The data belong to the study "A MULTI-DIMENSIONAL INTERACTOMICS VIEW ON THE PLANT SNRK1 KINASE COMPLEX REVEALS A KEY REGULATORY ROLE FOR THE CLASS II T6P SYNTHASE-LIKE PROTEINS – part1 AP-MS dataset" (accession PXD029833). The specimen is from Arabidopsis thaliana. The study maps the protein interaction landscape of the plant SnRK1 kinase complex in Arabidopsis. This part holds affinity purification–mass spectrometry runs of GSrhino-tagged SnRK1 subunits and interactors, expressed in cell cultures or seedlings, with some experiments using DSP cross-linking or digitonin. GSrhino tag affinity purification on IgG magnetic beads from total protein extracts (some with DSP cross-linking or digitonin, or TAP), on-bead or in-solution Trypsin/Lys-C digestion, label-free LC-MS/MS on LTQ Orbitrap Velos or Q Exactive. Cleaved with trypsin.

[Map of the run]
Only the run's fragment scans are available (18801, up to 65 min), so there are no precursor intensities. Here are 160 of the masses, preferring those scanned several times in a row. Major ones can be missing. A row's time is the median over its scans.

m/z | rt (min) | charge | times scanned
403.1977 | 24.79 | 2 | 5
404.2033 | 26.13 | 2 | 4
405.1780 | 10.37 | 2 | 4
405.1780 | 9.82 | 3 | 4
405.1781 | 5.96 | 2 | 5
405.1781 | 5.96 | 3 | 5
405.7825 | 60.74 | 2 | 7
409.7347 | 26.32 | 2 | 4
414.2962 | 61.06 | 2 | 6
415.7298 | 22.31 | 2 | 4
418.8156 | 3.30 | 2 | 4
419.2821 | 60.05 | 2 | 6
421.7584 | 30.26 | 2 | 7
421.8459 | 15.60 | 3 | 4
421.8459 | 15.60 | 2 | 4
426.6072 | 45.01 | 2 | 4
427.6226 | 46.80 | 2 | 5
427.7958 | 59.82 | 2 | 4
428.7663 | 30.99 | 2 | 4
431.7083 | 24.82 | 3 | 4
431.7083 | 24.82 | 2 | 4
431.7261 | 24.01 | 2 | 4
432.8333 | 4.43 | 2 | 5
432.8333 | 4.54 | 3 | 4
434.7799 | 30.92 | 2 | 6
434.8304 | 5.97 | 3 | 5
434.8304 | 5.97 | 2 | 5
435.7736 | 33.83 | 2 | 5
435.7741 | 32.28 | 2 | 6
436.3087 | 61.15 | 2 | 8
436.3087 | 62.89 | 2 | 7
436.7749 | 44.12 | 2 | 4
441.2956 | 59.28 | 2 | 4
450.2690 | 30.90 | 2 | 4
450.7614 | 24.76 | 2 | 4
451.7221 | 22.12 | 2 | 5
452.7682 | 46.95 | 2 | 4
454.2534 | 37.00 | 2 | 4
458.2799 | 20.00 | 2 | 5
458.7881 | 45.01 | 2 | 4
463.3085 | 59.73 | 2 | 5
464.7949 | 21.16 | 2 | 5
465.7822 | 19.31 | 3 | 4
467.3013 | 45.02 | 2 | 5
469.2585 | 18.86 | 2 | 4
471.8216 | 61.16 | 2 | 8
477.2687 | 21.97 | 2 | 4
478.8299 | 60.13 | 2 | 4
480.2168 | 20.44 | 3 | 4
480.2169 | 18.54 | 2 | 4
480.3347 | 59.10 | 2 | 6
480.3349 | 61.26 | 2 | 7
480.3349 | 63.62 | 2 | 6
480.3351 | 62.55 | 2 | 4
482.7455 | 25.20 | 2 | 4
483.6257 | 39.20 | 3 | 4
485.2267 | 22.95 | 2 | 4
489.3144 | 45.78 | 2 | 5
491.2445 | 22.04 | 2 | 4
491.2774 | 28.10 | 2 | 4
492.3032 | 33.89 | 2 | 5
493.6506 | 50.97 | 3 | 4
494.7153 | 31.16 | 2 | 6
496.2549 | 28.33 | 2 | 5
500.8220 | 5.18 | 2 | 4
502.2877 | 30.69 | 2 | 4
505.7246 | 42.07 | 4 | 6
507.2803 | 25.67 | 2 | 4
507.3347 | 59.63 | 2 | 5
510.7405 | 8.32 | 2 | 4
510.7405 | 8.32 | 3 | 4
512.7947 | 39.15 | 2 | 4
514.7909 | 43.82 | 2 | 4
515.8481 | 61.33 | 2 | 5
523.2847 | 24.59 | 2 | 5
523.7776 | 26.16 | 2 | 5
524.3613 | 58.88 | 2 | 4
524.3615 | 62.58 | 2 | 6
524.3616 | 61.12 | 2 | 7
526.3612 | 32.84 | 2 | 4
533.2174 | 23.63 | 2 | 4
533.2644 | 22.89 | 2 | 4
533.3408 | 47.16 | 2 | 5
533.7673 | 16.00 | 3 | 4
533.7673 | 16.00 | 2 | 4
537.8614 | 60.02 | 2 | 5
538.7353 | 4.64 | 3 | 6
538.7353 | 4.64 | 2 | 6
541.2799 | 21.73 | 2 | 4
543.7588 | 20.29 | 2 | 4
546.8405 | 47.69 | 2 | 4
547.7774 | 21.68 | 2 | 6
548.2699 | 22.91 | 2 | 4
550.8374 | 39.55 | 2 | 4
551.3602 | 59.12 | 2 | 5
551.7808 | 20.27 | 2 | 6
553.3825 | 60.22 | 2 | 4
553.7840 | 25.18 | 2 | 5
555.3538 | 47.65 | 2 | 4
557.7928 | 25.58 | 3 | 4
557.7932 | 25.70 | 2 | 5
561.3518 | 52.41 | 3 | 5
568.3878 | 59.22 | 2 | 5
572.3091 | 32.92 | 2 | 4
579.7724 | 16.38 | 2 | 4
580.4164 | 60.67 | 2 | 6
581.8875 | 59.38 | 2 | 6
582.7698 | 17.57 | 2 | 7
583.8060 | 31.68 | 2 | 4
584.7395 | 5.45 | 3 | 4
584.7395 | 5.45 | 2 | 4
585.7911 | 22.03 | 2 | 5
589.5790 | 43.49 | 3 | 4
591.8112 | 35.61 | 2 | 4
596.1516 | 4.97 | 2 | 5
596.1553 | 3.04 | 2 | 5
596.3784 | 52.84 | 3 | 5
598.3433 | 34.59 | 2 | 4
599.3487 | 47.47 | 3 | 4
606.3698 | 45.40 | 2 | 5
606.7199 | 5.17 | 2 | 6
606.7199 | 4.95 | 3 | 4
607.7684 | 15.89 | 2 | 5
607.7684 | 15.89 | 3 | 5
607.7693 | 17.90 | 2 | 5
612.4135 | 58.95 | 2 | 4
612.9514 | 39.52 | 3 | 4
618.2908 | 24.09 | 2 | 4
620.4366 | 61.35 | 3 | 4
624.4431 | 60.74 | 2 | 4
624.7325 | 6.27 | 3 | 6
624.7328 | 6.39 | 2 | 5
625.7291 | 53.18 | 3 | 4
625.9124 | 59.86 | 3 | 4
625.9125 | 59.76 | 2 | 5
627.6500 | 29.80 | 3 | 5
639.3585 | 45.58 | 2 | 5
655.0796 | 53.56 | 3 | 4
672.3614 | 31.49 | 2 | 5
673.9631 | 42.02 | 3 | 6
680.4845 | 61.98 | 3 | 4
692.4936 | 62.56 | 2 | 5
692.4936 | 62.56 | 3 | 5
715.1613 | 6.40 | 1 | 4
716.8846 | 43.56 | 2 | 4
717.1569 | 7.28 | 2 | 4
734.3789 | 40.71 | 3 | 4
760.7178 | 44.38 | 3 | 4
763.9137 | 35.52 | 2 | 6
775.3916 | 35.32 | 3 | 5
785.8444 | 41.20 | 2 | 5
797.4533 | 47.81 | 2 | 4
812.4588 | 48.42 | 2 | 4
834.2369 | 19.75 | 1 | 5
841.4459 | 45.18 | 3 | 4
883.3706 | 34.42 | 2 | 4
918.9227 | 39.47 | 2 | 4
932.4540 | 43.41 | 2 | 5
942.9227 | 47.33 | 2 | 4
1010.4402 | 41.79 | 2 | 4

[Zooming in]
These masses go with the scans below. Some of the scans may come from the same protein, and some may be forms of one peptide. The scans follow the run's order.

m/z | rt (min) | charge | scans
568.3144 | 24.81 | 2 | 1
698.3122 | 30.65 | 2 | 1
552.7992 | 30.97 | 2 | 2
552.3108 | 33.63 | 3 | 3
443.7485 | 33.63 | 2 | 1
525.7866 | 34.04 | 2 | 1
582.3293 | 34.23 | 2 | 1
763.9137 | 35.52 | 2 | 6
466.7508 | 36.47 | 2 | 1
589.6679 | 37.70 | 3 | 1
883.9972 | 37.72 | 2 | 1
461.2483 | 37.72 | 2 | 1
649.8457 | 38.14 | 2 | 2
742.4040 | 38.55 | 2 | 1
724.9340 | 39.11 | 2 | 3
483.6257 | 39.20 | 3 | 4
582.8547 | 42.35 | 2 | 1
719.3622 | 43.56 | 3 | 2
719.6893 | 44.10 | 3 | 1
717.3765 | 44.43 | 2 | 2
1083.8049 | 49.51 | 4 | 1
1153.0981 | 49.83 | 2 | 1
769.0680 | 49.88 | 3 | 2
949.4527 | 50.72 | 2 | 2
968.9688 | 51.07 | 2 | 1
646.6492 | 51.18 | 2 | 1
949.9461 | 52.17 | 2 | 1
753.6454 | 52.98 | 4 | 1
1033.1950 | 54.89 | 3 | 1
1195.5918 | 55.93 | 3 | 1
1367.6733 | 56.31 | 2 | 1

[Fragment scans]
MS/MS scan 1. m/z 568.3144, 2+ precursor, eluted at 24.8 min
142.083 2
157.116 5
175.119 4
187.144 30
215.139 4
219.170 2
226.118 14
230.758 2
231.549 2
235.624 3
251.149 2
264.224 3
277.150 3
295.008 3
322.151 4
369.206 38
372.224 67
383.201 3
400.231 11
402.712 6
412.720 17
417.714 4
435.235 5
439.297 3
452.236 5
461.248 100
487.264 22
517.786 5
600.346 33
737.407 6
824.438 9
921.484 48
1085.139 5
Putative peptide: TLPSHLSPGAR [secure, 99%]
Source protein: SNF1-related protein kinase catalytic subunit alpha KIN10 (KIN10, Q38997)
Fragment matches: 175.119 y(1); 400.231 y(4); 487.264 y(5); 600.346 y(6); 737.407 y(7); 369.206 y(7)²⁺; 824.438 y(8); 412.720 y(8)²⁺; 921.484 y(9); 461.248 y(9)²⁺; 517.786 y(10)²⁺; 215.139 b(2); 383.201 y(4)-NH3; 235.624 y(5)-NH3²⁺; 187.144 a(2); 226.118 int PGA; 251.149 int HL; 322.151 int PSH; 435.235 int LPSH

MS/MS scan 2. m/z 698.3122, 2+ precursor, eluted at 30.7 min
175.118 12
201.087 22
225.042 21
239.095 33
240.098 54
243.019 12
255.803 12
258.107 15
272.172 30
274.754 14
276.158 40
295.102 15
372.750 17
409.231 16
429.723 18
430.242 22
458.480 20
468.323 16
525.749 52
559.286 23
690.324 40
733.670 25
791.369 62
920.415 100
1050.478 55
Putative peptide: AEFQETMEGTPR [secure, 99%]
Source protein: SNF1-related protein kinase catalytic subunit alpha KIN10 (KIN10, Q38997)
Fragment matches: 175.118 y(1); 272.172 y(2); 430.242 y(4); 559.286 y(5); 690.324 y(6); 791.369 y(7); 920.415 y(8); 201.087 b(2); 240.098 int QE-H2O; 258.107 int QE

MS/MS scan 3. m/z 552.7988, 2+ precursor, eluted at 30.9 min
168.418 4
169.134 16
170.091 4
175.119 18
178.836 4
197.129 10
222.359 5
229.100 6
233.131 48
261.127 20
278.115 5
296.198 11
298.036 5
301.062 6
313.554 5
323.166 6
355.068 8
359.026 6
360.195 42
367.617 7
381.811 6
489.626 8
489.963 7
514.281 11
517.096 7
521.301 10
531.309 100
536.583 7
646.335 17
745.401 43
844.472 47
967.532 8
Putative peptide: M(+15.99)LVVDPMKR [secure, 99%]
Source protein: SNF1-related protein kinase catalytic subunit alpha KIN10 (KIN10, Q38997)
Fragment matches: 175.119 y(1); 531.309 y(4); 646.335 y(5); 745.401 y(6); 844.472 y(7); 261.127 b(2); 360.195 b(3); 514.281 y(4)-NH3; 197.129 b(2)-CH4SO; 296.198 b(3)-CH4SO; 233.131 a(2); 229.100 int PM

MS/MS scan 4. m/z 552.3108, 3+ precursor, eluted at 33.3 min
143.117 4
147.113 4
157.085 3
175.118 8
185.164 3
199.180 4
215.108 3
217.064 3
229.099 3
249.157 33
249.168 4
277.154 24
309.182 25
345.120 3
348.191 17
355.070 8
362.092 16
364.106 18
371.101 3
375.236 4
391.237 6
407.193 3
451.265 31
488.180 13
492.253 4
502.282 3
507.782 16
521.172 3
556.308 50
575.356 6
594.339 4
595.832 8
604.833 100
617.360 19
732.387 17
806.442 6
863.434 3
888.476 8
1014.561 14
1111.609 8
Putative peptide: YLAVPPPDTVQQAKK [probable, 90%]
Source protein: SNF1-related protein kinase catalytic subunit alpha KIN10 (KIN10, Q38997)
Fragment matches: 147.113 y(1); 1014.561 y(9); 507.782 y(9)²⁺; 1111.609 y(10); 556.308 y(10)²⁺; 604.833 y(11)²⁺; 277.154 b(2); 348.191 b(3); 595.832 y(11)-H2O²⁺; 249.157 a(2); 407.193 int PPPD

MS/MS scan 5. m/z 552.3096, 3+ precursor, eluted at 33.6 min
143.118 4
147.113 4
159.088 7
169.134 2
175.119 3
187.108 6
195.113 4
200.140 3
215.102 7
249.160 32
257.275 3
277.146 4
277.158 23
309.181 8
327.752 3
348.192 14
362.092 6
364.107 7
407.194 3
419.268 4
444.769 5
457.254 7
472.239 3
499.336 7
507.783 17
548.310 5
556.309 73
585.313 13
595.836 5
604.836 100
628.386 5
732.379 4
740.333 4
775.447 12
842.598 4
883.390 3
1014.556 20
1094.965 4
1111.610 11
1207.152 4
Same precursor as scan 4 and at about the same time. Shared peaks include that scan's b(2), b(3), y(1), y(9), y(9)²⁺, y(10), y(10)²⁺ and y(11)²⁺.
Putative peptide: YLAVPPPDTVQQAKK [probable, 90%]
Source protein: SNF1-related protein kinase catalytic subunit alpha KIN10 (KIN10, Q38997)
Fragment matches: 147.113 y(1); 1014.556 y(9); 507.783 y(9)²⁺; 1111.610 y(10); 556.309 y(10)²⁺; 604.836 y(11)²⁺; 277.158 b(2); 348.192 b(3); 595.836 y(11)-H2O²⁺; 249.160 a(2); 195.113 int PP; 200.140 int AK; 407.194 int PPPD

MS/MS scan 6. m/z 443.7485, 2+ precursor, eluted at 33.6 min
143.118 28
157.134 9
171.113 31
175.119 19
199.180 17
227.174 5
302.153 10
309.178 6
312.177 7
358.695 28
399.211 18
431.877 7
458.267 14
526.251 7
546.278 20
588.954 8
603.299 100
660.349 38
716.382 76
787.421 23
Putative peptide: VALGFSHR [secure, 99%]
Source protein: SNF1-related protein kinase regulatory subunit beta-3 (KINB3, Q9ZUU8)
Fragment matches: 175.119 y(1); 312.177 y(2); 399.211 y(3); 546.278 y(4); 603.299 y(5); 302.153 y(5)²⁺; 716.382 y(6); 358.695 y(6)²⁺; 787.421 y(7); 171.113 b(2); 143.118 a(2)

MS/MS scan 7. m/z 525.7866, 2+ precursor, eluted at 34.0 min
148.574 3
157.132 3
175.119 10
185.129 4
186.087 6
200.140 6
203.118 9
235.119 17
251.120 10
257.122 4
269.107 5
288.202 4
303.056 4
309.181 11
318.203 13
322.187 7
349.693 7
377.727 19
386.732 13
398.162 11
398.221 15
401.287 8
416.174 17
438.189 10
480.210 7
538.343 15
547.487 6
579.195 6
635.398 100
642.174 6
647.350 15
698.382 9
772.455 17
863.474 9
Putative peptide: FMHPHIIR [secure, 99%]
Source protein: SNF1-related protein kinase catalytic subunit alpha KIN10 (KIN10, Q38997) (or a close relative)
Fragment matches: 175.119 y(1); 288.202 y(2); 401.287 y(3); 538.343 y(4); 635.398 y(5); 318.203 y(5)²⁺; 772.455 y(6); 386.732 y(6)²⁺; 416.174 b(3); 398.162 b(3)-H2O; 251.120 a(2); 235.119 int HP; 269.107 int MH

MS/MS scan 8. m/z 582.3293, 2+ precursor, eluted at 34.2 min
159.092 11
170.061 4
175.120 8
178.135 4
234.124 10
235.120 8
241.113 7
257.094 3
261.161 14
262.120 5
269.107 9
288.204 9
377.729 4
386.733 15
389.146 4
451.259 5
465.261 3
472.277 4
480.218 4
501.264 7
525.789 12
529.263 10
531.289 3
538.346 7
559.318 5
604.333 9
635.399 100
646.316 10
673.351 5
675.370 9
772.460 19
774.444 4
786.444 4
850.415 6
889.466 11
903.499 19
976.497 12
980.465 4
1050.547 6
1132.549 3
Against scan 7, this peptide measures about 113.09 Da heavier. The peaks in common include that scan's y(1), y(2), y(4), y(5), y(6) and y(6)²⁺. Shifted by that mass: that scan's b(3) to 529.263 (b(4) here).
Putative peptide: LFMHPHIIR [secure, 98%]
Source protein: SNF1-related protein kinase catalytic subunit alpha KIN10 (KIN10, Q38997) (or a close relative)
Fragment matches: 175.120 y(1); 288.204 y(2); 538.346 y(4); 635.399 y(5); 772.460 y(6); 386.733 y(6)²⁺; 903.499 y(7); 525.789 y(8)²⁺; 261.161 b(2); 529.263 b(4); 501.264 a(4); 235.120 int HP; 241.113 int MH-CO; 269.107 int MH
Further peaks fit a co-eluting peptide: WSDVAGLESAK (2+, m/z 581.79): 389.146 b(3); 604.333 y(6); 675.370 y(7); 889.466 y(9); 976.497 y(10)

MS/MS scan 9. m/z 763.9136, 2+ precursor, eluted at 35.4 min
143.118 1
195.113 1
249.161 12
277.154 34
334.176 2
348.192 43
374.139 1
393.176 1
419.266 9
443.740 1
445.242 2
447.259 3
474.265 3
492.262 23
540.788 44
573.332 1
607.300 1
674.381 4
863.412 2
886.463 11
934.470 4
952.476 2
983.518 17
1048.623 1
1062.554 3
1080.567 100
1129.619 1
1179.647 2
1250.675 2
Relative to scan 5, the neutral mass is about 128.09 Da lighter. The peaks in common include scan 5's b(2) and b(3). Moved by the same mass, divided by the ion's charge: scan 5's y(9) to 886.463 (y(8) here), y(9)²⁺ to 443.740 (y(8)²⁺ here), y(10) to 983.518 (y(9) here), y(10)²⁺ to 492.262 (y(9)²⁺ here), y(11)²⁺ to 540.788 (y(10)²⁺ here).
Putative peptide: YLAVPPPDTVQQAK [secure, 99%]
Source protein: SNF1-related protein kinase catalytic subunit alpha KIN10 (KIN10, Q38997)
Fragment matches: 474.265 y(4); 573.332 y(5); 674.381 y(6); 886.463 y(8); 443.740 y(8)²⁺; 983.518 y(9); 492.262 y(9)²⁺; 1080.567 y(10); 540.788 y(10)²⁺; 1179.647 y(11); 1250.675 y(12); 277.154 b(2); 348.192 b(3); 447.259 b(4); 1062.554 y(10)-H2O; 249.161 a(2); 419.266 a(4); 195.113 int PP

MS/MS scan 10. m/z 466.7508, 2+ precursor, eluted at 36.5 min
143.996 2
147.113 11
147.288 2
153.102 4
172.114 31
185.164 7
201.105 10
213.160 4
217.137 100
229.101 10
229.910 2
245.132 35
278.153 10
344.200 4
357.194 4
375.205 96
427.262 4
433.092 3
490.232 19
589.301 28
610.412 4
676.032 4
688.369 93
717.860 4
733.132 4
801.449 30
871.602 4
Putative peptide: MLVVDPMK [secure, 99%]
Source protein: SNF1-related protein kinase catalytic subunit alpha KIN10 (KIN10, Q38997)
Fragment matches: 147.113 y(1); 278.153 y(2); 375.205 y(3); 490.232 y(4); 589.301 y(5); 688.369 y(6); 801.449 y(7); 245.132 b(2); 344.200 b(3); 357.194 y(3)-H2O; 217.137 a(2); 185.164 int LV-CO; 201.105 int PM-CO; 213.160 int LV; 229.101 int PM

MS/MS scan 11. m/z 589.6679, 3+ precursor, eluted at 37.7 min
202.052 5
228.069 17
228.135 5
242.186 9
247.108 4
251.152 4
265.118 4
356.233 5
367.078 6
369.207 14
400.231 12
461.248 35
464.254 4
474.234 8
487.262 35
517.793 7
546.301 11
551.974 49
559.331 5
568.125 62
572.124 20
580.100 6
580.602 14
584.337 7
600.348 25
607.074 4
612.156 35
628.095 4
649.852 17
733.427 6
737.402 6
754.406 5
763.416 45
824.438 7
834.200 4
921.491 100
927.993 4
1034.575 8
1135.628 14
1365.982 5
Relative to scan 1, the neutral mass is about 631.37 Da heavier. Recurring here: that scan's y(5), y(6), y(7), y(7)²⁺, y(8), y(9), y(9)²⁺ and y(10)²⁺.
Putative peptide: IKGGIYTLPSHLSPGAR [secure, 99%]
Source protein: SNF1-related protein kinase catalytic subunit alpha KIN10 (KIN10, Q38997)
Fragment matches: 400.231 y(4); 487.262 y(5); 600.348 y(6); 737.402 y(7); 369.207 y(7)²⁺; 824.438 y(8); 921.491 y(9); 461.248 y(9)²⁺; 1034.575 y(10); 517.793 y(10)²⁺; 1135.628 y(11); 649.852 y(12)²⁺; 763.416 y(15)²⁺; 551.974 y(16)³⁺; 242.186 b(2); 356.233 b(4); 733.427 b(7); 584.337 b(11)²⁺; 754.406 y(15)-H2O²⁺; 228.135 int GGI; 247.108 int YT-H2O; 251.152 int HL; 265.118 int YT

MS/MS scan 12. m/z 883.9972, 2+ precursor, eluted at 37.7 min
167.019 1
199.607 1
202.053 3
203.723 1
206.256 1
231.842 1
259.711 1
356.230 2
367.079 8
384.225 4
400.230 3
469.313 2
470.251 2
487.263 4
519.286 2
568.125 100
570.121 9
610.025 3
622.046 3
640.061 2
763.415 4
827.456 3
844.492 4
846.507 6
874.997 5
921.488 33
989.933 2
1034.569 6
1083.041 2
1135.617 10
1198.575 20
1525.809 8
Same neutral mass as scan 11, at another charge and at about the same time. Recurring here: that scan's b(4), y(4), y(5), y(9), y(10), y(11) and y(15)²⁺.
Putative peptide: IKGGIYTLPSHLSPGAR [secure, 99%]
Source protein: SNF1-related protein kinase catalytic subunit alpha KIN10 (KIN10, Q38997)
Fragment matches: 400.230 y(4); 487.263 y(5); 921.488 y(9); 1034.569 y(10); 1135.617 y(11); 1525.809 y(15); 763.415 y(15)²⁺; 827.456 y(16)²⁺; 356.230 b(4); 469.313 b(5); 846.507 b(8); 874.997 p-H2O²⁺

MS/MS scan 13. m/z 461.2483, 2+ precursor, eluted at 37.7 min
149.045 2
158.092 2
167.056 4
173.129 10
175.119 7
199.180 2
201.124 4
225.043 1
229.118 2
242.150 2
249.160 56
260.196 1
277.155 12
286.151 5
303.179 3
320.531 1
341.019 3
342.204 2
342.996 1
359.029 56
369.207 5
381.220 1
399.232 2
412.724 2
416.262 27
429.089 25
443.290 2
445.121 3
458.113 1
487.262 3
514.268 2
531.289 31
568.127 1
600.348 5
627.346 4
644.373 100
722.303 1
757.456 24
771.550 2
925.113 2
Compared with scan 1, this peptide measures about 214.13 Da lighter. The peaks in common include scan 1's y(1), y(5), y(6), y(7)²⁺ and y(8)²⁺.
Putative peptide: PSHLSPGAR [probable, 90%]
Source protein: SNF1-related protein kinase catalytic subunit alpha KIN10 (KIN10, Q38997)
Fragment matches: 175.119 y(1); 303.179 y(3); 487.262 y(5); 600.348 y(6); 369.207 y(7)²⁺; 412.724 y(8)²⁺; 158.092 y(1)-NH3; 286.151 y(3)-NH3

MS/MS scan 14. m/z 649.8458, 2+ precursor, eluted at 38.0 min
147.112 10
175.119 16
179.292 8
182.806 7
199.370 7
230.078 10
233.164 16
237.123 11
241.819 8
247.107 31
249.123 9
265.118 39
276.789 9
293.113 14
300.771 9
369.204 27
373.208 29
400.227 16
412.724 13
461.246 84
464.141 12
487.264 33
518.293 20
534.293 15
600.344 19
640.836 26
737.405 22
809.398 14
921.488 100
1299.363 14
Relative to scan 1, this peptide measures about 163.06 Da heavier. The peaks in common include scan 1's y(4), y(5), y(6), y(7), y(7)²⁺, y(8)²⁺, y(9) and y(9)²⁺.
Putative peptide: YTLPSHLSPGAR [secure, 99%]
Source protein: SNF1-related protein kinase catalytic subunit alpha KIN10 (KIN10, Q38997)
Fragment matches: 175.119 y(1); 400.227 y(4); 487.264 y(5); 600.344 y(6); 737.405 y(7); 369.204 y(7)²⁺; 412.724 y(8)²⁺; 921.488 y(9); 461.246 y(9)²⁺; 265.118 b(2); 247.107 b(2)-H2O; 237.123 a(2); 640.836 p-H2O²⁺

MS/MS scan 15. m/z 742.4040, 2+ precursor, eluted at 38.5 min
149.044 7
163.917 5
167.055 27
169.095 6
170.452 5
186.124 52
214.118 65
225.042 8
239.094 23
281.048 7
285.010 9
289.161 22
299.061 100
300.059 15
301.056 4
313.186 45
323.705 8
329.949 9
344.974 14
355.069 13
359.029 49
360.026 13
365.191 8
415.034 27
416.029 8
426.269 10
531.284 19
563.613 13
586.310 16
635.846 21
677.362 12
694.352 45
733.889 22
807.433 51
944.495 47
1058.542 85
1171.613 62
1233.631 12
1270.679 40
Putative peptide: NVVLNHLYIENR [secure, 99%]
Source protein: SNF1-related protein kinase regulatory subunit beta-3 (KINB3, Q9ZUU8)
Fragment matches: 289.161 y(2); 531.284 y(4); 694.352 y(5); 807.433 y(6); 944.495 y(7); 1058.542 y(8); 1171.613 y(9); 586.310 y(9)²⁺; 1270.679 y(10); 635.846 y(10)²⁺; 214.118 b(2); 313.186 b(3); 426.269 b(4); 677.362 b(6); 186.124 a(2); 733.889 p-NH3²⁺; 365.191 int LNH

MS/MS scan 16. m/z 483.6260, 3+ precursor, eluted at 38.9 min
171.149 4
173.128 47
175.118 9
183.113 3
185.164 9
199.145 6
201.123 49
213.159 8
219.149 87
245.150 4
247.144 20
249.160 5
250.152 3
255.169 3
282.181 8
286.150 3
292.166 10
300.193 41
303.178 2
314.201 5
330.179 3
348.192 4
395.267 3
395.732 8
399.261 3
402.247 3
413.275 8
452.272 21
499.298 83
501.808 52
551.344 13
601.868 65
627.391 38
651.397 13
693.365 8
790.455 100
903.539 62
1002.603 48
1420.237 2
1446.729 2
Putative peptide: FVTVVIYKPVQR [secure, 99%]
Source protein: SNF1-related protein kinase regulatory subunit beta-3 (KINB3, Q9ZUU8)
Fragment matches: 175.118 y(1); 303.178 y(2); 402.247 y(3); 499.298 y(4); 250.152 y(4)²⁺; 627.391 y(5); 314.201 y(5)²⁺; 790.455 y(6); 395.732 y(6)²⁺; 903.539 y(7); 452.272 y(7)²⁺; 1002.603 y(8); 501.808 y(8)²⁺; 551.344 y(9)²⁺; 601.868 y(10)²⁺; 651.397 y(11)²⁺; 247.144 b(2); 348.192 b(3); 286.150 y(2)-NH3; 330.179 b(3)-H2O; 219.149 a(2); 171.149 int VV-CO; 173.128 int VT-CO; 183.113 int VT-H2O; 185.164 int VI-CO; 199.145 int VV; 201.123 int VT; 213.159 int VI; 282.181 int VTV-H2O; 292.166 int YK; 300.193 int VTV; 399.261 int VTVV; 413.275 int TVVI

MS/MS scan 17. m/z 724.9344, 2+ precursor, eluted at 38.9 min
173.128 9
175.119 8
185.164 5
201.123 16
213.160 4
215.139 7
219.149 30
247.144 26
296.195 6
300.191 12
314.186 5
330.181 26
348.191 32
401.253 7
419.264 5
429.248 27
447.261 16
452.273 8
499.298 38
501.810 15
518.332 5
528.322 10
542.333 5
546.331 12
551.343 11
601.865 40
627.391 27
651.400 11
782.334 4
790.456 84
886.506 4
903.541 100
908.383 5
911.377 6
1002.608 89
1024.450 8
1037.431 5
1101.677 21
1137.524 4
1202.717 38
The same neutral mass as scan 16, at another charge and at about the same time. Recurring here: that scan's y(6), y(7), y(7)²⁺, y(8), y(8)²⁺, y(9)²⁺, y(10)²⁺ and y(11)²⁺.
Putative peptide: FVTVVIYKPVQR [secure, 99%]
Source protein: SNF1-related protein kinase regulatory subunit beta-3 (KINB3, Q9ZUU8)
Fragment matches: 175.119 y(1); 499.298 y(4); 627.391 y(5); 790.456 y(6); 903.541 y(7); 452.273 y(7)²⁺; 1002.608 y(8); 501.810 y(8)²⁺; 1101.677 y(9); 551.343 y(9)²⁺; 1202.717 y(10); 601.865 y(10)²⁺; 651.400 y(11)²⁺; 247.144 b(2); 348.191 b(3); 447.261 b(4); 546.331 b(5); 886.506 y(7)-NH3; 330.181 b(3)-H2O; 429.248 b(4)-H2O; 528.322 b(5)-H2O; 219.149 a(2); 419.264 a(4); 518.332 a(5); 173.128 int VT-CO; 185.164 int VI-CO; 201.123 int VT; 213.160 int VI; 300.191 int VTV

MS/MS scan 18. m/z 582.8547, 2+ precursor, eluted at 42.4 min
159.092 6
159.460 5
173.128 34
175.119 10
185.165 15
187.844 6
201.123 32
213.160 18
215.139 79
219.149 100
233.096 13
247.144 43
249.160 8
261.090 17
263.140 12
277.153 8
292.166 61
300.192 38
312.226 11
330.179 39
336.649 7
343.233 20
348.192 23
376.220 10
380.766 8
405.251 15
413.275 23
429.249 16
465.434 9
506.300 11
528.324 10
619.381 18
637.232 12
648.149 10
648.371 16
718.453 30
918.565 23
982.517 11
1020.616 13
Relative to scan 17, the neutral mass is about 284.16 Da lighter. Shared peaks include scan 17's b(2) and b(3). Shifted by that mass: that scan's y(4) to 215.139 (y(2) here), y(5) to 343.233 (y(3) here), y(6) to 506.300 (y(4) here), y(7) to 619.381 (y(5) here), y(8) to 718.453 (y(6) here).
Putative peptide: FVTVVIYKPV [secure, 99%]
Source protein: SNF1-related protein kinase regulatory subunit beta-3 (KINB3, Q9ZUU8)
Fragment matches: 215.139 y(2); 343.233 y(3); 506.300 y(4); 619.381 y(5); 718.453 y(6); 918.565 y(8); 247.144 b(2); 348.192 b(3); 330.179 b(3)-H2O; 429.249 b(4)-H2O; 528.324 b(5)-H2O; 219.149 a(2); 173.128 int VT-CO; 185.165 int VI-CO; 201.123 int VT; 213.160 int VI; 249.160 int IY-CO; 277.153 int IY; 292.166 int YK; 300.192 int VTV; 312.226 int VVI; 405.251 int IYK; 413.275 int TVVI

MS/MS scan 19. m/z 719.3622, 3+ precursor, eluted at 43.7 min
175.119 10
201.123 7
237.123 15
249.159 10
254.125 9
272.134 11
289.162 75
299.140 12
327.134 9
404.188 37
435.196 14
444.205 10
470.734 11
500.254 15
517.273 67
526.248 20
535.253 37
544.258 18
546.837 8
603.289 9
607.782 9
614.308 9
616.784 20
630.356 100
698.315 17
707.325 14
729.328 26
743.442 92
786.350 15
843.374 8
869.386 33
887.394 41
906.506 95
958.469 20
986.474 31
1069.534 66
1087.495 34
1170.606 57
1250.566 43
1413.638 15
Putative peptide: NRTQNDGTVTYYLILDNR [secure, 99%]
Source protein: SNF1-related protein kinase catalytic subunit alpha KIN10 (KIN10, Q38997)
Fragment matches: 175.119 y(1); 289.162 y(2); 404.188 y(3); 517.273 y(4); 630.356 y(5); 743.442 y(6); 906.506 y(7); 1170.606 y(9); 500.254 b(4); 614.308 b(5); 729.328 b(6); 786.350 b(7); 887.394 b(8); 444.205 b(8)²⁺; 986.474 b(9); 544.258 b(10)²⁺; 1250.566 b(11); 1413.638 b(12); 707.325 b(12)²⁺; 272.134 y(2)-NH3; 254.125 b(2)-NH3; 299.140 b(5)-NH3²⁺; 869.386 b(8)-H2O; 435.196 b(8)-H2O²⁺; 535.253 b(10)-H2O²⁺; 616.784 b(11)-H2O²⁺; 698.315 b(12)-H2O²⁺; 958.469 a(9); 201.123 int TV; 327.134 int YY

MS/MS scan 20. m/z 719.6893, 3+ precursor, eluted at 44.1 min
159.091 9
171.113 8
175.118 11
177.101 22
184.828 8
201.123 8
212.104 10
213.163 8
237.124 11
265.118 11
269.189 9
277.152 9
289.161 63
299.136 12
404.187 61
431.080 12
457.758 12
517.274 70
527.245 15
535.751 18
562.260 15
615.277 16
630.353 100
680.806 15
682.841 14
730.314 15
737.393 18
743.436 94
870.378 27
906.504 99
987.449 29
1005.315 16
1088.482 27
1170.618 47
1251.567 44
Relative to scan 19, this peptide measures about 0.98 Da heavier. The peaks in common include that scan's y(1), y(2), y(3), y(4), y(5), y(6), y(7) and y(9). Shifted by that mass: scan 19's b(5) to 615.277, b(6) to 730.314, b(9) to 987.449, b(11) to 1251.567.
Putative peptide: N(+0.98)RTQNDGTVTYYLILDNR [uncertain, 60%]; NRTQN(+0.98)DGTVTYYLILDNR [outside chance, 35%]
Positional isomers that this scan does not fully resolve.
Source protein: SNF1-related protein kinase catalytic subunit alpha KIN10 (KIN10, Q38997)
Fragment matches for the leading candidate: 175.118 y(1); 289.161 y(2); 404.187 y(3); 517.274 y(4); 630.353 y(5); 743.436 y(6); 906.504 y(7); 1170.618 y(9); 615.277 b(5); 730.314 b(6); 987.449 b(9); 1088.482 b(10); 1251.567 b(11); 299.136 b(5)-H2O²⁺; 870.378 b(8)-H2O; 535.751 b(10)-H2O²⁺; 201.123 int TV; 237.124 int TY-CO; 265.118 int TY; 277.152 int YL; 527.245 int VTYY

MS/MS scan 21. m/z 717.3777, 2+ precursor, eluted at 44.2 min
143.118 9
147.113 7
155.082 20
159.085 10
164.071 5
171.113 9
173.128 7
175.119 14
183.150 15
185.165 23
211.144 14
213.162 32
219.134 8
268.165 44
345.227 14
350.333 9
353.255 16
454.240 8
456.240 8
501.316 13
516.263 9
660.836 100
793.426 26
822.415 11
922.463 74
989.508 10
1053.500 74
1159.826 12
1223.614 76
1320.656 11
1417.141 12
Putative peptide: LPGLMEYQ(+0.98)GVGLR [secure, 98%]
Source protein: SNF1-related protein kinase catalytic subunit alpha KIN10 (KIN10, Q38997)
Fragment matches: 175.119 y(1); 345.227 y(3); 501.316 y(5); 793.426 y(7); 922.463 y(8); 1053.500 y(9); 1223.614 y(11); 1320.656 y(12); 660.836 y(12)²⁺; 211.144 b(2); 268.165 b(3); 183.150 a(2); 143.118 int GL-CO; 155.082 int PG; 171.113 int GL

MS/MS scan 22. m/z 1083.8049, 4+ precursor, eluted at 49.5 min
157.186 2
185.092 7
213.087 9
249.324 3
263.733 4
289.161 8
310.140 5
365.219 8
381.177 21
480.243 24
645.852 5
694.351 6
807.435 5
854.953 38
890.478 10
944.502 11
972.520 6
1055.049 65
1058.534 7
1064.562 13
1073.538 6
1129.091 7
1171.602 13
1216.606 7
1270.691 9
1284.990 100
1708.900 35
Compared with scan 15, the neutral mass is about 2848.40 Da heavier. Shared peaks include scan 15's y(2), y(5), y(6), y(7), y(8) and y(10).
Putative peptide: DPPAVPPHLQHSLLGNQGSMELAYAPQNVVLNHLYIENR [probable, 90%]
Source protein: SNF1-related protein kinase regulatory subunit beta-3 (KINB3, Q9ZUU8)
Fragment matches: 289.161 y(2); 694.351 y(5); 807.435 y(6); 944.502 y(7); 1058.534 y(8); 1270.691 y(10); 1708.900 y(14); 854.953 y(14)²⁺; 890.478 y(15)²⁺; 1284.990 y(34)³⁺; 1055.049 y(38)⁴⁺; 213.087 b(2); 310.140 b(3); 381.177 b(4); 480.243 b(5); 185.092 a(2); 365.219 int PPAV

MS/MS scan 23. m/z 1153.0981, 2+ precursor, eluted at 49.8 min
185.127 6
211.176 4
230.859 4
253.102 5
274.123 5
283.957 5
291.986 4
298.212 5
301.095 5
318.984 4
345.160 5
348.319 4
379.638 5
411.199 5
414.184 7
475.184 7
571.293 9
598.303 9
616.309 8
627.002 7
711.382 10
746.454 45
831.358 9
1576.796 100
Putative peptide: ALLC(+57.02)GTLPFDDENIPNLFKK [probable, 90%]
Source protein: SNF1-related protein kinase catalytic subunit alpha KIN10 (KIN10, Q38997) (or a close relative)
Fragment matches: 746.454 y(6); 1576.796 y(13); 185.127 b(2); 298.212 b(3); 616.309 b(6); 598.303 b(6)-H2O; 711.382 b(7)-H2O; 274.123 int LC(+57.02); 475.184 int PFDD

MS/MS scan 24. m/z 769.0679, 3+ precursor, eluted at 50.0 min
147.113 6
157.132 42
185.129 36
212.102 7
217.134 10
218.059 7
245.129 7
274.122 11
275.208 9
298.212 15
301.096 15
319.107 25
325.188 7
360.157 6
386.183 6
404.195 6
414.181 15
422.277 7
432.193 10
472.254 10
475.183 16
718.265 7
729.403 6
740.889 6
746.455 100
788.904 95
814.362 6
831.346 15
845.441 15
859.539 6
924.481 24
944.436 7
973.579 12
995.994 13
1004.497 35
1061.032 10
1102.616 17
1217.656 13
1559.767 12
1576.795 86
The same neutral mass as scan 23, at another charge and at about the same time. Recurring here: scan 23's b(2), b(3), y(6) and y(13).
Putative peptide: ALLC(+57.02)GTLPFDDENIPNLFKK [secure, 99%]
Source protein: SNF1-related protein kinase catalytic subunit alpha KIN10 (KIN10, Q38997) (or a close relative)
Fragment matches: 147.113 y(1); 275.208 y(2); 422.277 y(3); 746.455 y(6); 859.539 y(7); 973.579 y(8); 1102.616 y(9); 1217.656 y(10); 1576.795 y(13); 788.904 y(13)²⁺; 845.441 y(14)²⁺; 924.481 y(16)²⁺; 1004.497 y(17)²⁺; 1061.032 y(18)²⁺; 185.129 b(2); 298.212 b(3); 729.403 b(7); 1559.767 b(14); 995.994 y(17)-NH3²⁺; 157.132 a(2); 212.102 int PN; 217.134 int PF-CO; 218.059 int C(+57.02)G; 245.129 int PF; 274.122 int LC(+57.02); 301.096 int C(+57.02)GT-H2O; 319.107 int C(+57.02)GT; 325.188 int NIP; 360.157 int PFD; 432.193 int LC(+57.02)GT; 472.254 int PNLF; 475.183 int PFDD; 718.265 int PFDDEN

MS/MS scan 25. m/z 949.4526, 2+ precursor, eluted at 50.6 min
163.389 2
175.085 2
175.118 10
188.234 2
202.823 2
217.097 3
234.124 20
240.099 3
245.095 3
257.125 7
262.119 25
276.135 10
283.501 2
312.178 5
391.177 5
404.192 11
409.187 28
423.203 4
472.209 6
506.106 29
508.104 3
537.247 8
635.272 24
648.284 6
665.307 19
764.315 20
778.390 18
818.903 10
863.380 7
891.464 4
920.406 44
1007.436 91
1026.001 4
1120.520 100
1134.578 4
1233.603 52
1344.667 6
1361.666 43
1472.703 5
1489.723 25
Putative peptide: NFFQQIISGVEYC(+57.02)HR [secure, 99%]
Source protein: SNF1-related protein kinase catalytic subunit alpha KIN10 (KIN10, Q38997) (or a close relative)
Fragment matches: 175.118 y(1); 312.178 y(2); 472.209 y(3); 635.272 y(4); 764.315 y(5); 863.380 y(6); 920.406 y(7); 1007.436 y(8); 1120.520 y(9); 1233.603 y(10); 1361.666 y(11); 1489.723 y(12); 818.903 y(13)²⁺; 262.119 b(2); 409.187 b(3); 537.247 b(4); 665.307 b(5); 778.390 b(6); 891.464 b(7); 1472.703 y(12)-NH3; 245.095 b(2)-NH3; 391.177 b(3)-H2O; 648.284 b(5)-NH3; 234.124 a(2); 257.125 int QQ; 276.135 int FQ; 404.192 int FQQ; 423.203 int FFQ

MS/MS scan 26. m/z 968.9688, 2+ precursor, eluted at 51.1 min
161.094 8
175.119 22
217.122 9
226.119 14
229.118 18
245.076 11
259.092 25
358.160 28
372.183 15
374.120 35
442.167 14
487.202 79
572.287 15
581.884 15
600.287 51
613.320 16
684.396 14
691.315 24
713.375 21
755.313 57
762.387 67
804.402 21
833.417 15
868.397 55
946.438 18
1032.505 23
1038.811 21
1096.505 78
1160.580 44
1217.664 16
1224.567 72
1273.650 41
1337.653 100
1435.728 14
Putative peptide: IDEEILQEVINM(+15.99)GFDR [secure, 99%]
Source protein: SNF1-related protein kinase catalytic subunit alpha KIN10 (KIN10, Q38997)
Fragment matches: 175.119 y(1); 755.313 y(6); 868.397 y(7); 1096.505 y(9); 1224.567 y(10); 1337.653 y(11); 229.118 b(2); 358.160 b(3); 487.202 b(4); 600.287 b(5); 713.375 b(6); 691.315 y(6)-CH4SO; 804.402 y(7)-CH4SO; 1032.505 y(9)-CH4SO; 1273.650 y(11)-CH4SO; 245.076 int DE; 259.092 int EE; 374.120 int DEE

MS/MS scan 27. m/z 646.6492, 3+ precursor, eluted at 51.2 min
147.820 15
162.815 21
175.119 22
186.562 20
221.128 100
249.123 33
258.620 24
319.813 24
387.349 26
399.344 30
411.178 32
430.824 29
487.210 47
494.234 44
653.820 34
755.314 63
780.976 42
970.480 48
Putative peptide: IDEEILQEVINM(+15.99)GFDR as its M+1 isotope [probable, 90%]
Source protein: SNF1-related protein kinase catalytic subunit alpha KIN10 (KIN10, Q38997)
Fragment matches: 175.119 y(1); 494.234 y(4); 755.314 y(6); 487.210 b(4); 970.480 b(8)

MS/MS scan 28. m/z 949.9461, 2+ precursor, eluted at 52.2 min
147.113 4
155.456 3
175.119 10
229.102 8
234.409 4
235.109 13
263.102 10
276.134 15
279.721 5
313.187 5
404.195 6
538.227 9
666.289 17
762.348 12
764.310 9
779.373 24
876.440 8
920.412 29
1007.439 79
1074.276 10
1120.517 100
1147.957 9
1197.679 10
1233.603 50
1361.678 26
Compared with scan 25, the neutral mass is about 0.99 Da heavier. Recurring here: scan 25's y(1), y(5), y(7), y(8), y(9), y(10) and y(11). Shifted by that mass: scan 25's b(2) to 263.102, b(4) to 538.227, b(5) to 666.289, b(6) to 779.373.
Putative peptide: N(+0.98)FFQQIISGVEYC(+57.02)HR [secure, 98%]
Source protein: SNF1-related protein kinase catalytic subunit alpha KIN10 (KIN10, Q38997) (or a close relative)
Fragment matches: 175.119 y(1); 764.310 y(5); 920.412 y(7); 1007.439 y(8); 1120.517 y(9); 1233.603 y(10); 1361.678 y(11); 263.102 b(2); 538.227 b(4); 666.289 b(5); 779.373 b(6); 762.348 b(6)-NH3; 235.109 a(2); 276.134 int FQ; 404.195 int FQQ

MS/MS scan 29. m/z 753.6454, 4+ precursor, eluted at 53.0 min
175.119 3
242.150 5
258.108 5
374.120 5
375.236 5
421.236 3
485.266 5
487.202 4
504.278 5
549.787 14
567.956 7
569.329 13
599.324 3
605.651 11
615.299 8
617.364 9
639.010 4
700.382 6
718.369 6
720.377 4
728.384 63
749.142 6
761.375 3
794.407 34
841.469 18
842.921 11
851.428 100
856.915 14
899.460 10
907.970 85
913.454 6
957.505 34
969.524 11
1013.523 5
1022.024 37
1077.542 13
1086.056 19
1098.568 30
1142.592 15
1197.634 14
Putative peptide: KIDEEILQEVINMGFDRNHLIESLR [secure, 99%]
Source protein: SNF1-related protein kinase catalytic subunit alpha KIN10 (KIN10, Q38997)
Fragment matches: 175.119 y(1); 375.236 y(3); 504.278 y(4); 617.364 y(5); 569.329 y(9)²⁺; 700.382 y(11)²⁺; 794.407 y(13)²⁺; 851.428 y(14)²⁺; 567.956 y(14)³⁺; 907.970 y(15)²⁺; 605.651 y(15)³⁺; 957.505 y(16)²⁺; 1022.024 y(17)²⁺; 1086.056 y(18)²⁺; 1142.592 y(19)²⁺; 615.299 b(5); 728.384 b(6); 841.469 b(7); 421.236 b(7)²⁺; 969.524 b(8); 485.266 b(8)²⁺; 1098.568 b(9); 549.787 b(9)²⁺; 1197.634 b(10); 599.324 b(10)²⁺; 761.375 b(19)³⁺; 720.377 y(12)-NH3²⁺; 842.921 y(14)-NH3²⁺; 899.460 y(15)-NH3²⁺; 1013.523 y(17)-NH3²⁺; 1077.542 y(18)-NH3²⁺; 749.142 p-H2O⁴⁺; 242.150 int LQ; 258.108 int QE; 374.120 int DEE; 487.202 int IDEE

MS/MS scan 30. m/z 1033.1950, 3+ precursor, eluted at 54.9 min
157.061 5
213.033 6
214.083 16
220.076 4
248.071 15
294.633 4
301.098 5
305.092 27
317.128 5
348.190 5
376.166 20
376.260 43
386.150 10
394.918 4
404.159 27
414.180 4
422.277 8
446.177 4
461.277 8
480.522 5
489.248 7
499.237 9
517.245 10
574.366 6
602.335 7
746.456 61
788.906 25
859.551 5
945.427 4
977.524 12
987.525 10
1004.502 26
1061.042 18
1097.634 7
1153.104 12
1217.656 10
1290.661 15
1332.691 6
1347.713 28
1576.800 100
Against scan 24, this peptide measures about 792.38 Da heavier. Shared peaks include scan 24's y(3), y(6), y(7), y(10), y(13), y(13)²⁺, y(17)²⁺ and y(18)²⁺. Shifted by that mass: that scan's b(2) to 977.524 (b(9) here).
Putative peptide: SC(+57.02)GVILYALLC(+57.02)GTLPFDDENIPNLFKK [secure, 99%]
Source protein: SNF1-related protein kinase catalytic subunit alpha KIN10 (KIN10, Q38997) (or a close relative)
Fragment matches: 422.277 y(3); 746.456 y(6); 859.551 y(7); 1217.656 y(10); 1332.691 y(11); 1576.800 y(13); 788.906 y(13)²⁺; 1004.502 y(17)²⁺; 1061.042 y(18)²⁺; 1153.104 y(20)²⁺; 1347.713 y(23)²⁺; 248.071 b(2); 305.092 b(3); 404.159 b(4); 517.245 b(5); 977.524 b(9); 386.150 b(4)-H2O; 499.237 b(5)-H2O; 220.076 a(2); 376.166 a(4); 489.248 a(5); 317.128 int C(+57.02)GV; 348.190 int LYA; 461.277 int ILYA

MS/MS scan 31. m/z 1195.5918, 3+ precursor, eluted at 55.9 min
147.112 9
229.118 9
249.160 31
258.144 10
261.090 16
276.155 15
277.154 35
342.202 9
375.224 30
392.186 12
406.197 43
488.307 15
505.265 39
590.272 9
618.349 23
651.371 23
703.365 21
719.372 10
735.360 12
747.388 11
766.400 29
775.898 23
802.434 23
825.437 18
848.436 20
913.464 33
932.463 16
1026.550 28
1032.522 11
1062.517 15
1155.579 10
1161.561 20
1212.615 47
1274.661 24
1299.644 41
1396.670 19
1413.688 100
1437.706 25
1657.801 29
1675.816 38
Putative peptide: LYEVIETPTDIYLVMEYVNSGELFDYIVEK [secure, 99%]
Source protein: SNF1-related protein kinase catalytic subunit alpha KIN10 (KIN10, Q38997)
Fragment matches: 147.112 y(1); 276.155 y(2); 375.224 y(3); 488.307 y(4); 651.371 y(5); 766.400 y(6); 913.464 y(7); 1026.550 y(8); 1212.615 y(10); 1299.644 y(11); 1413.688 y(12); 1675.816 y(14); 277.154 b(2); 406.197 b(3); 505.265 b(4); 618.349 b(5); 747.388 b(6); 848.436 b(7); 1161.561 b(10); 1274.661 b(11); 1437.706 b(12); 258.144 y(2)-H2O; 1396.670 y(12)-NH3; 1657.801 y(14)-H2O; 249.160 a(2); 229.118 int EV; 261.090 int ME; 342.202 int EVI; 703.365 int PTDIYL

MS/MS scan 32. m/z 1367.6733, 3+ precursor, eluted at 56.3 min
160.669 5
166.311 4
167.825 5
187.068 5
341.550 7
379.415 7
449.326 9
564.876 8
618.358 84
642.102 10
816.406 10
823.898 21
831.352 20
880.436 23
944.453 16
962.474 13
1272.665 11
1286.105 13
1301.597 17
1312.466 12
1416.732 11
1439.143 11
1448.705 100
Putative peptide: LYAGPEVDVWSC(+57.02)GVILYALLC(+57.02)GTLPFDDENIPNLFK as its M+2 isotope [uncertain, 60%]; anything else [uncertain, 40%]
Source protein: SNF1-related protein kinase catalytic subunit alpha KIN10 (KIN10, Q38997) (or a close relative), if the peptide is right
Fragment matches: 618.358 y(5); 1448.705 y(12)

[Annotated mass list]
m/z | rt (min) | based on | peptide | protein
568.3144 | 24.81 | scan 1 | TLPSHLSPGAR | KIN10
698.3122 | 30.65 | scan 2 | AEFQETMEGTPR | KIN10
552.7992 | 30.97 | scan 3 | M(+15.99)LVVDPMKR | KIN10
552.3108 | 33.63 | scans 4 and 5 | YLAVPPPDTVQQAKK | KIN10
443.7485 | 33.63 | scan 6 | VALGFSHR | KINB3
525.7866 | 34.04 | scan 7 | FMHPHIIR | KIN10 (or a close relative)
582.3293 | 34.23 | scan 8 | LFMHPHIIR | KIN10 (or a close relative)
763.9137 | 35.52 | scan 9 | YLAVPPPDTVQQAK | KIN10
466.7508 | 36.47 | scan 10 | MLVVDPMK | KIN10
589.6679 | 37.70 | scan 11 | IKGGIYTLPSHLSPGAR | KIN10
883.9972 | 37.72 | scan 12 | IKGGIYTLPSHLSPGAR | KIN10
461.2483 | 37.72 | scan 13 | PSHLSPGAR | KIN10
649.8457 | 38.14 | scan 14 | YTLPSHLSPGAR | KIN10
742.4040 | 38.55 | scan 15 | NVVLNHLYIENR | KINB3
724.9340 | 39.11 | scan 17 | FVTVVIYKPVQR | KINB3
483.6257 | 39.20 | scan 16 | FVTVVIYKPVQR | KINB3
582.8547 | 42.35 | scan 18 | FVTVVIYKPV | KINB3
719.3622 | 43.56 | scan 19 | NRTQNDGTVTYYLILDNR | KIN10
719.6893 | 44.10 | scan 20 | N(+0.98)RTQNDGTVTYYLILDNR (site uncertain) | KIN10
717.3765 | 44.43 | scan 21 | LPGLMEYQ(+0.98)GVGLR | KIN10
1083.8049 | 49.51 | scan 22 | DPPAVPPHLQHSLLGNQGSMELAYAPQNVVLNHLYIENR | KINB3
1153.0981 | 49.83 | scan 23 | ALLC(+57.02)GTLPFDDENIPNLFKK | KIN10 (or a close relative)
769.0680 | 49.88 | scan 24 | ALLC(+57.02)GTLPFDDENIPNLFKK | KIN10 (or a close relative)
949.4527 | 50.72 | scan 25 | NFFQQIISGVEYC(+57.02)HR | KIN10 (or a close relative)
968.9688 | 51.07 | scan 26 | IDEEILQEVINM(+15.99)GFDR | KIN10
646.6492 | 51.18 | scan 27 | IDEEILQEVINM(+15.99)GFDR as its M+1 isotope | KIN10
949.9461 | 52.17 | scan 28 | N(+0.98)FFQQIISGVEYC(+57.02)HR | KIN10 (or a close relative)
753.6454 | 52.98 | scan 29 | KIDEEILQEVINMGFDRNHLIESLR | KIN10
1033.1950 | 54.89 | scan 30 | SC(+57.02)GVILYALLC(+57.02)GTLPFDDENIPNLFKK | KIN10 (or a close relative)
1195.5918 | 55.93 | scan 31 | LYEVIETPTDIYLVMEYVNSGELFDYIVEK | KIN10
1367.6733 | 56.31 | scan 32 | LYAGPEVDVWSC(+57.02)GVILYALLC(+57.02)GTLPFDDENIPNLFK as its M+2 isotope (uncertain) | KIN10 (or a close relative), if the peptide is right

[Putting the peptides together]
- Scans 1, 2, 3, 4, 5, 7, 8, 9, 10, 11, 12, 13, 14, 19, 20, 21, 23, 24, 25, 26, 27, 28, 29, 30 and 31: 19 peptides of SNF1-related protein kinase catalytic subunit alpha KIN10 (KIN10, Q38997). These scans cover residues 73-111, 121-135, 202-245, 251-259, 278-334, 344-355 and 370-382 of its 512 residues. 5 of the peptides could also come from a close relative. Scan 32 may belong here too.
- Scans 6, 15, 16, 17, 18 and 22: 5 peptides of SNF1-related protein kinase regulatory subunit beta-3 (KINB3, Q9ZUU8). These scans cover residues 40-78, 85-92 and 97-108 of its 114 residues.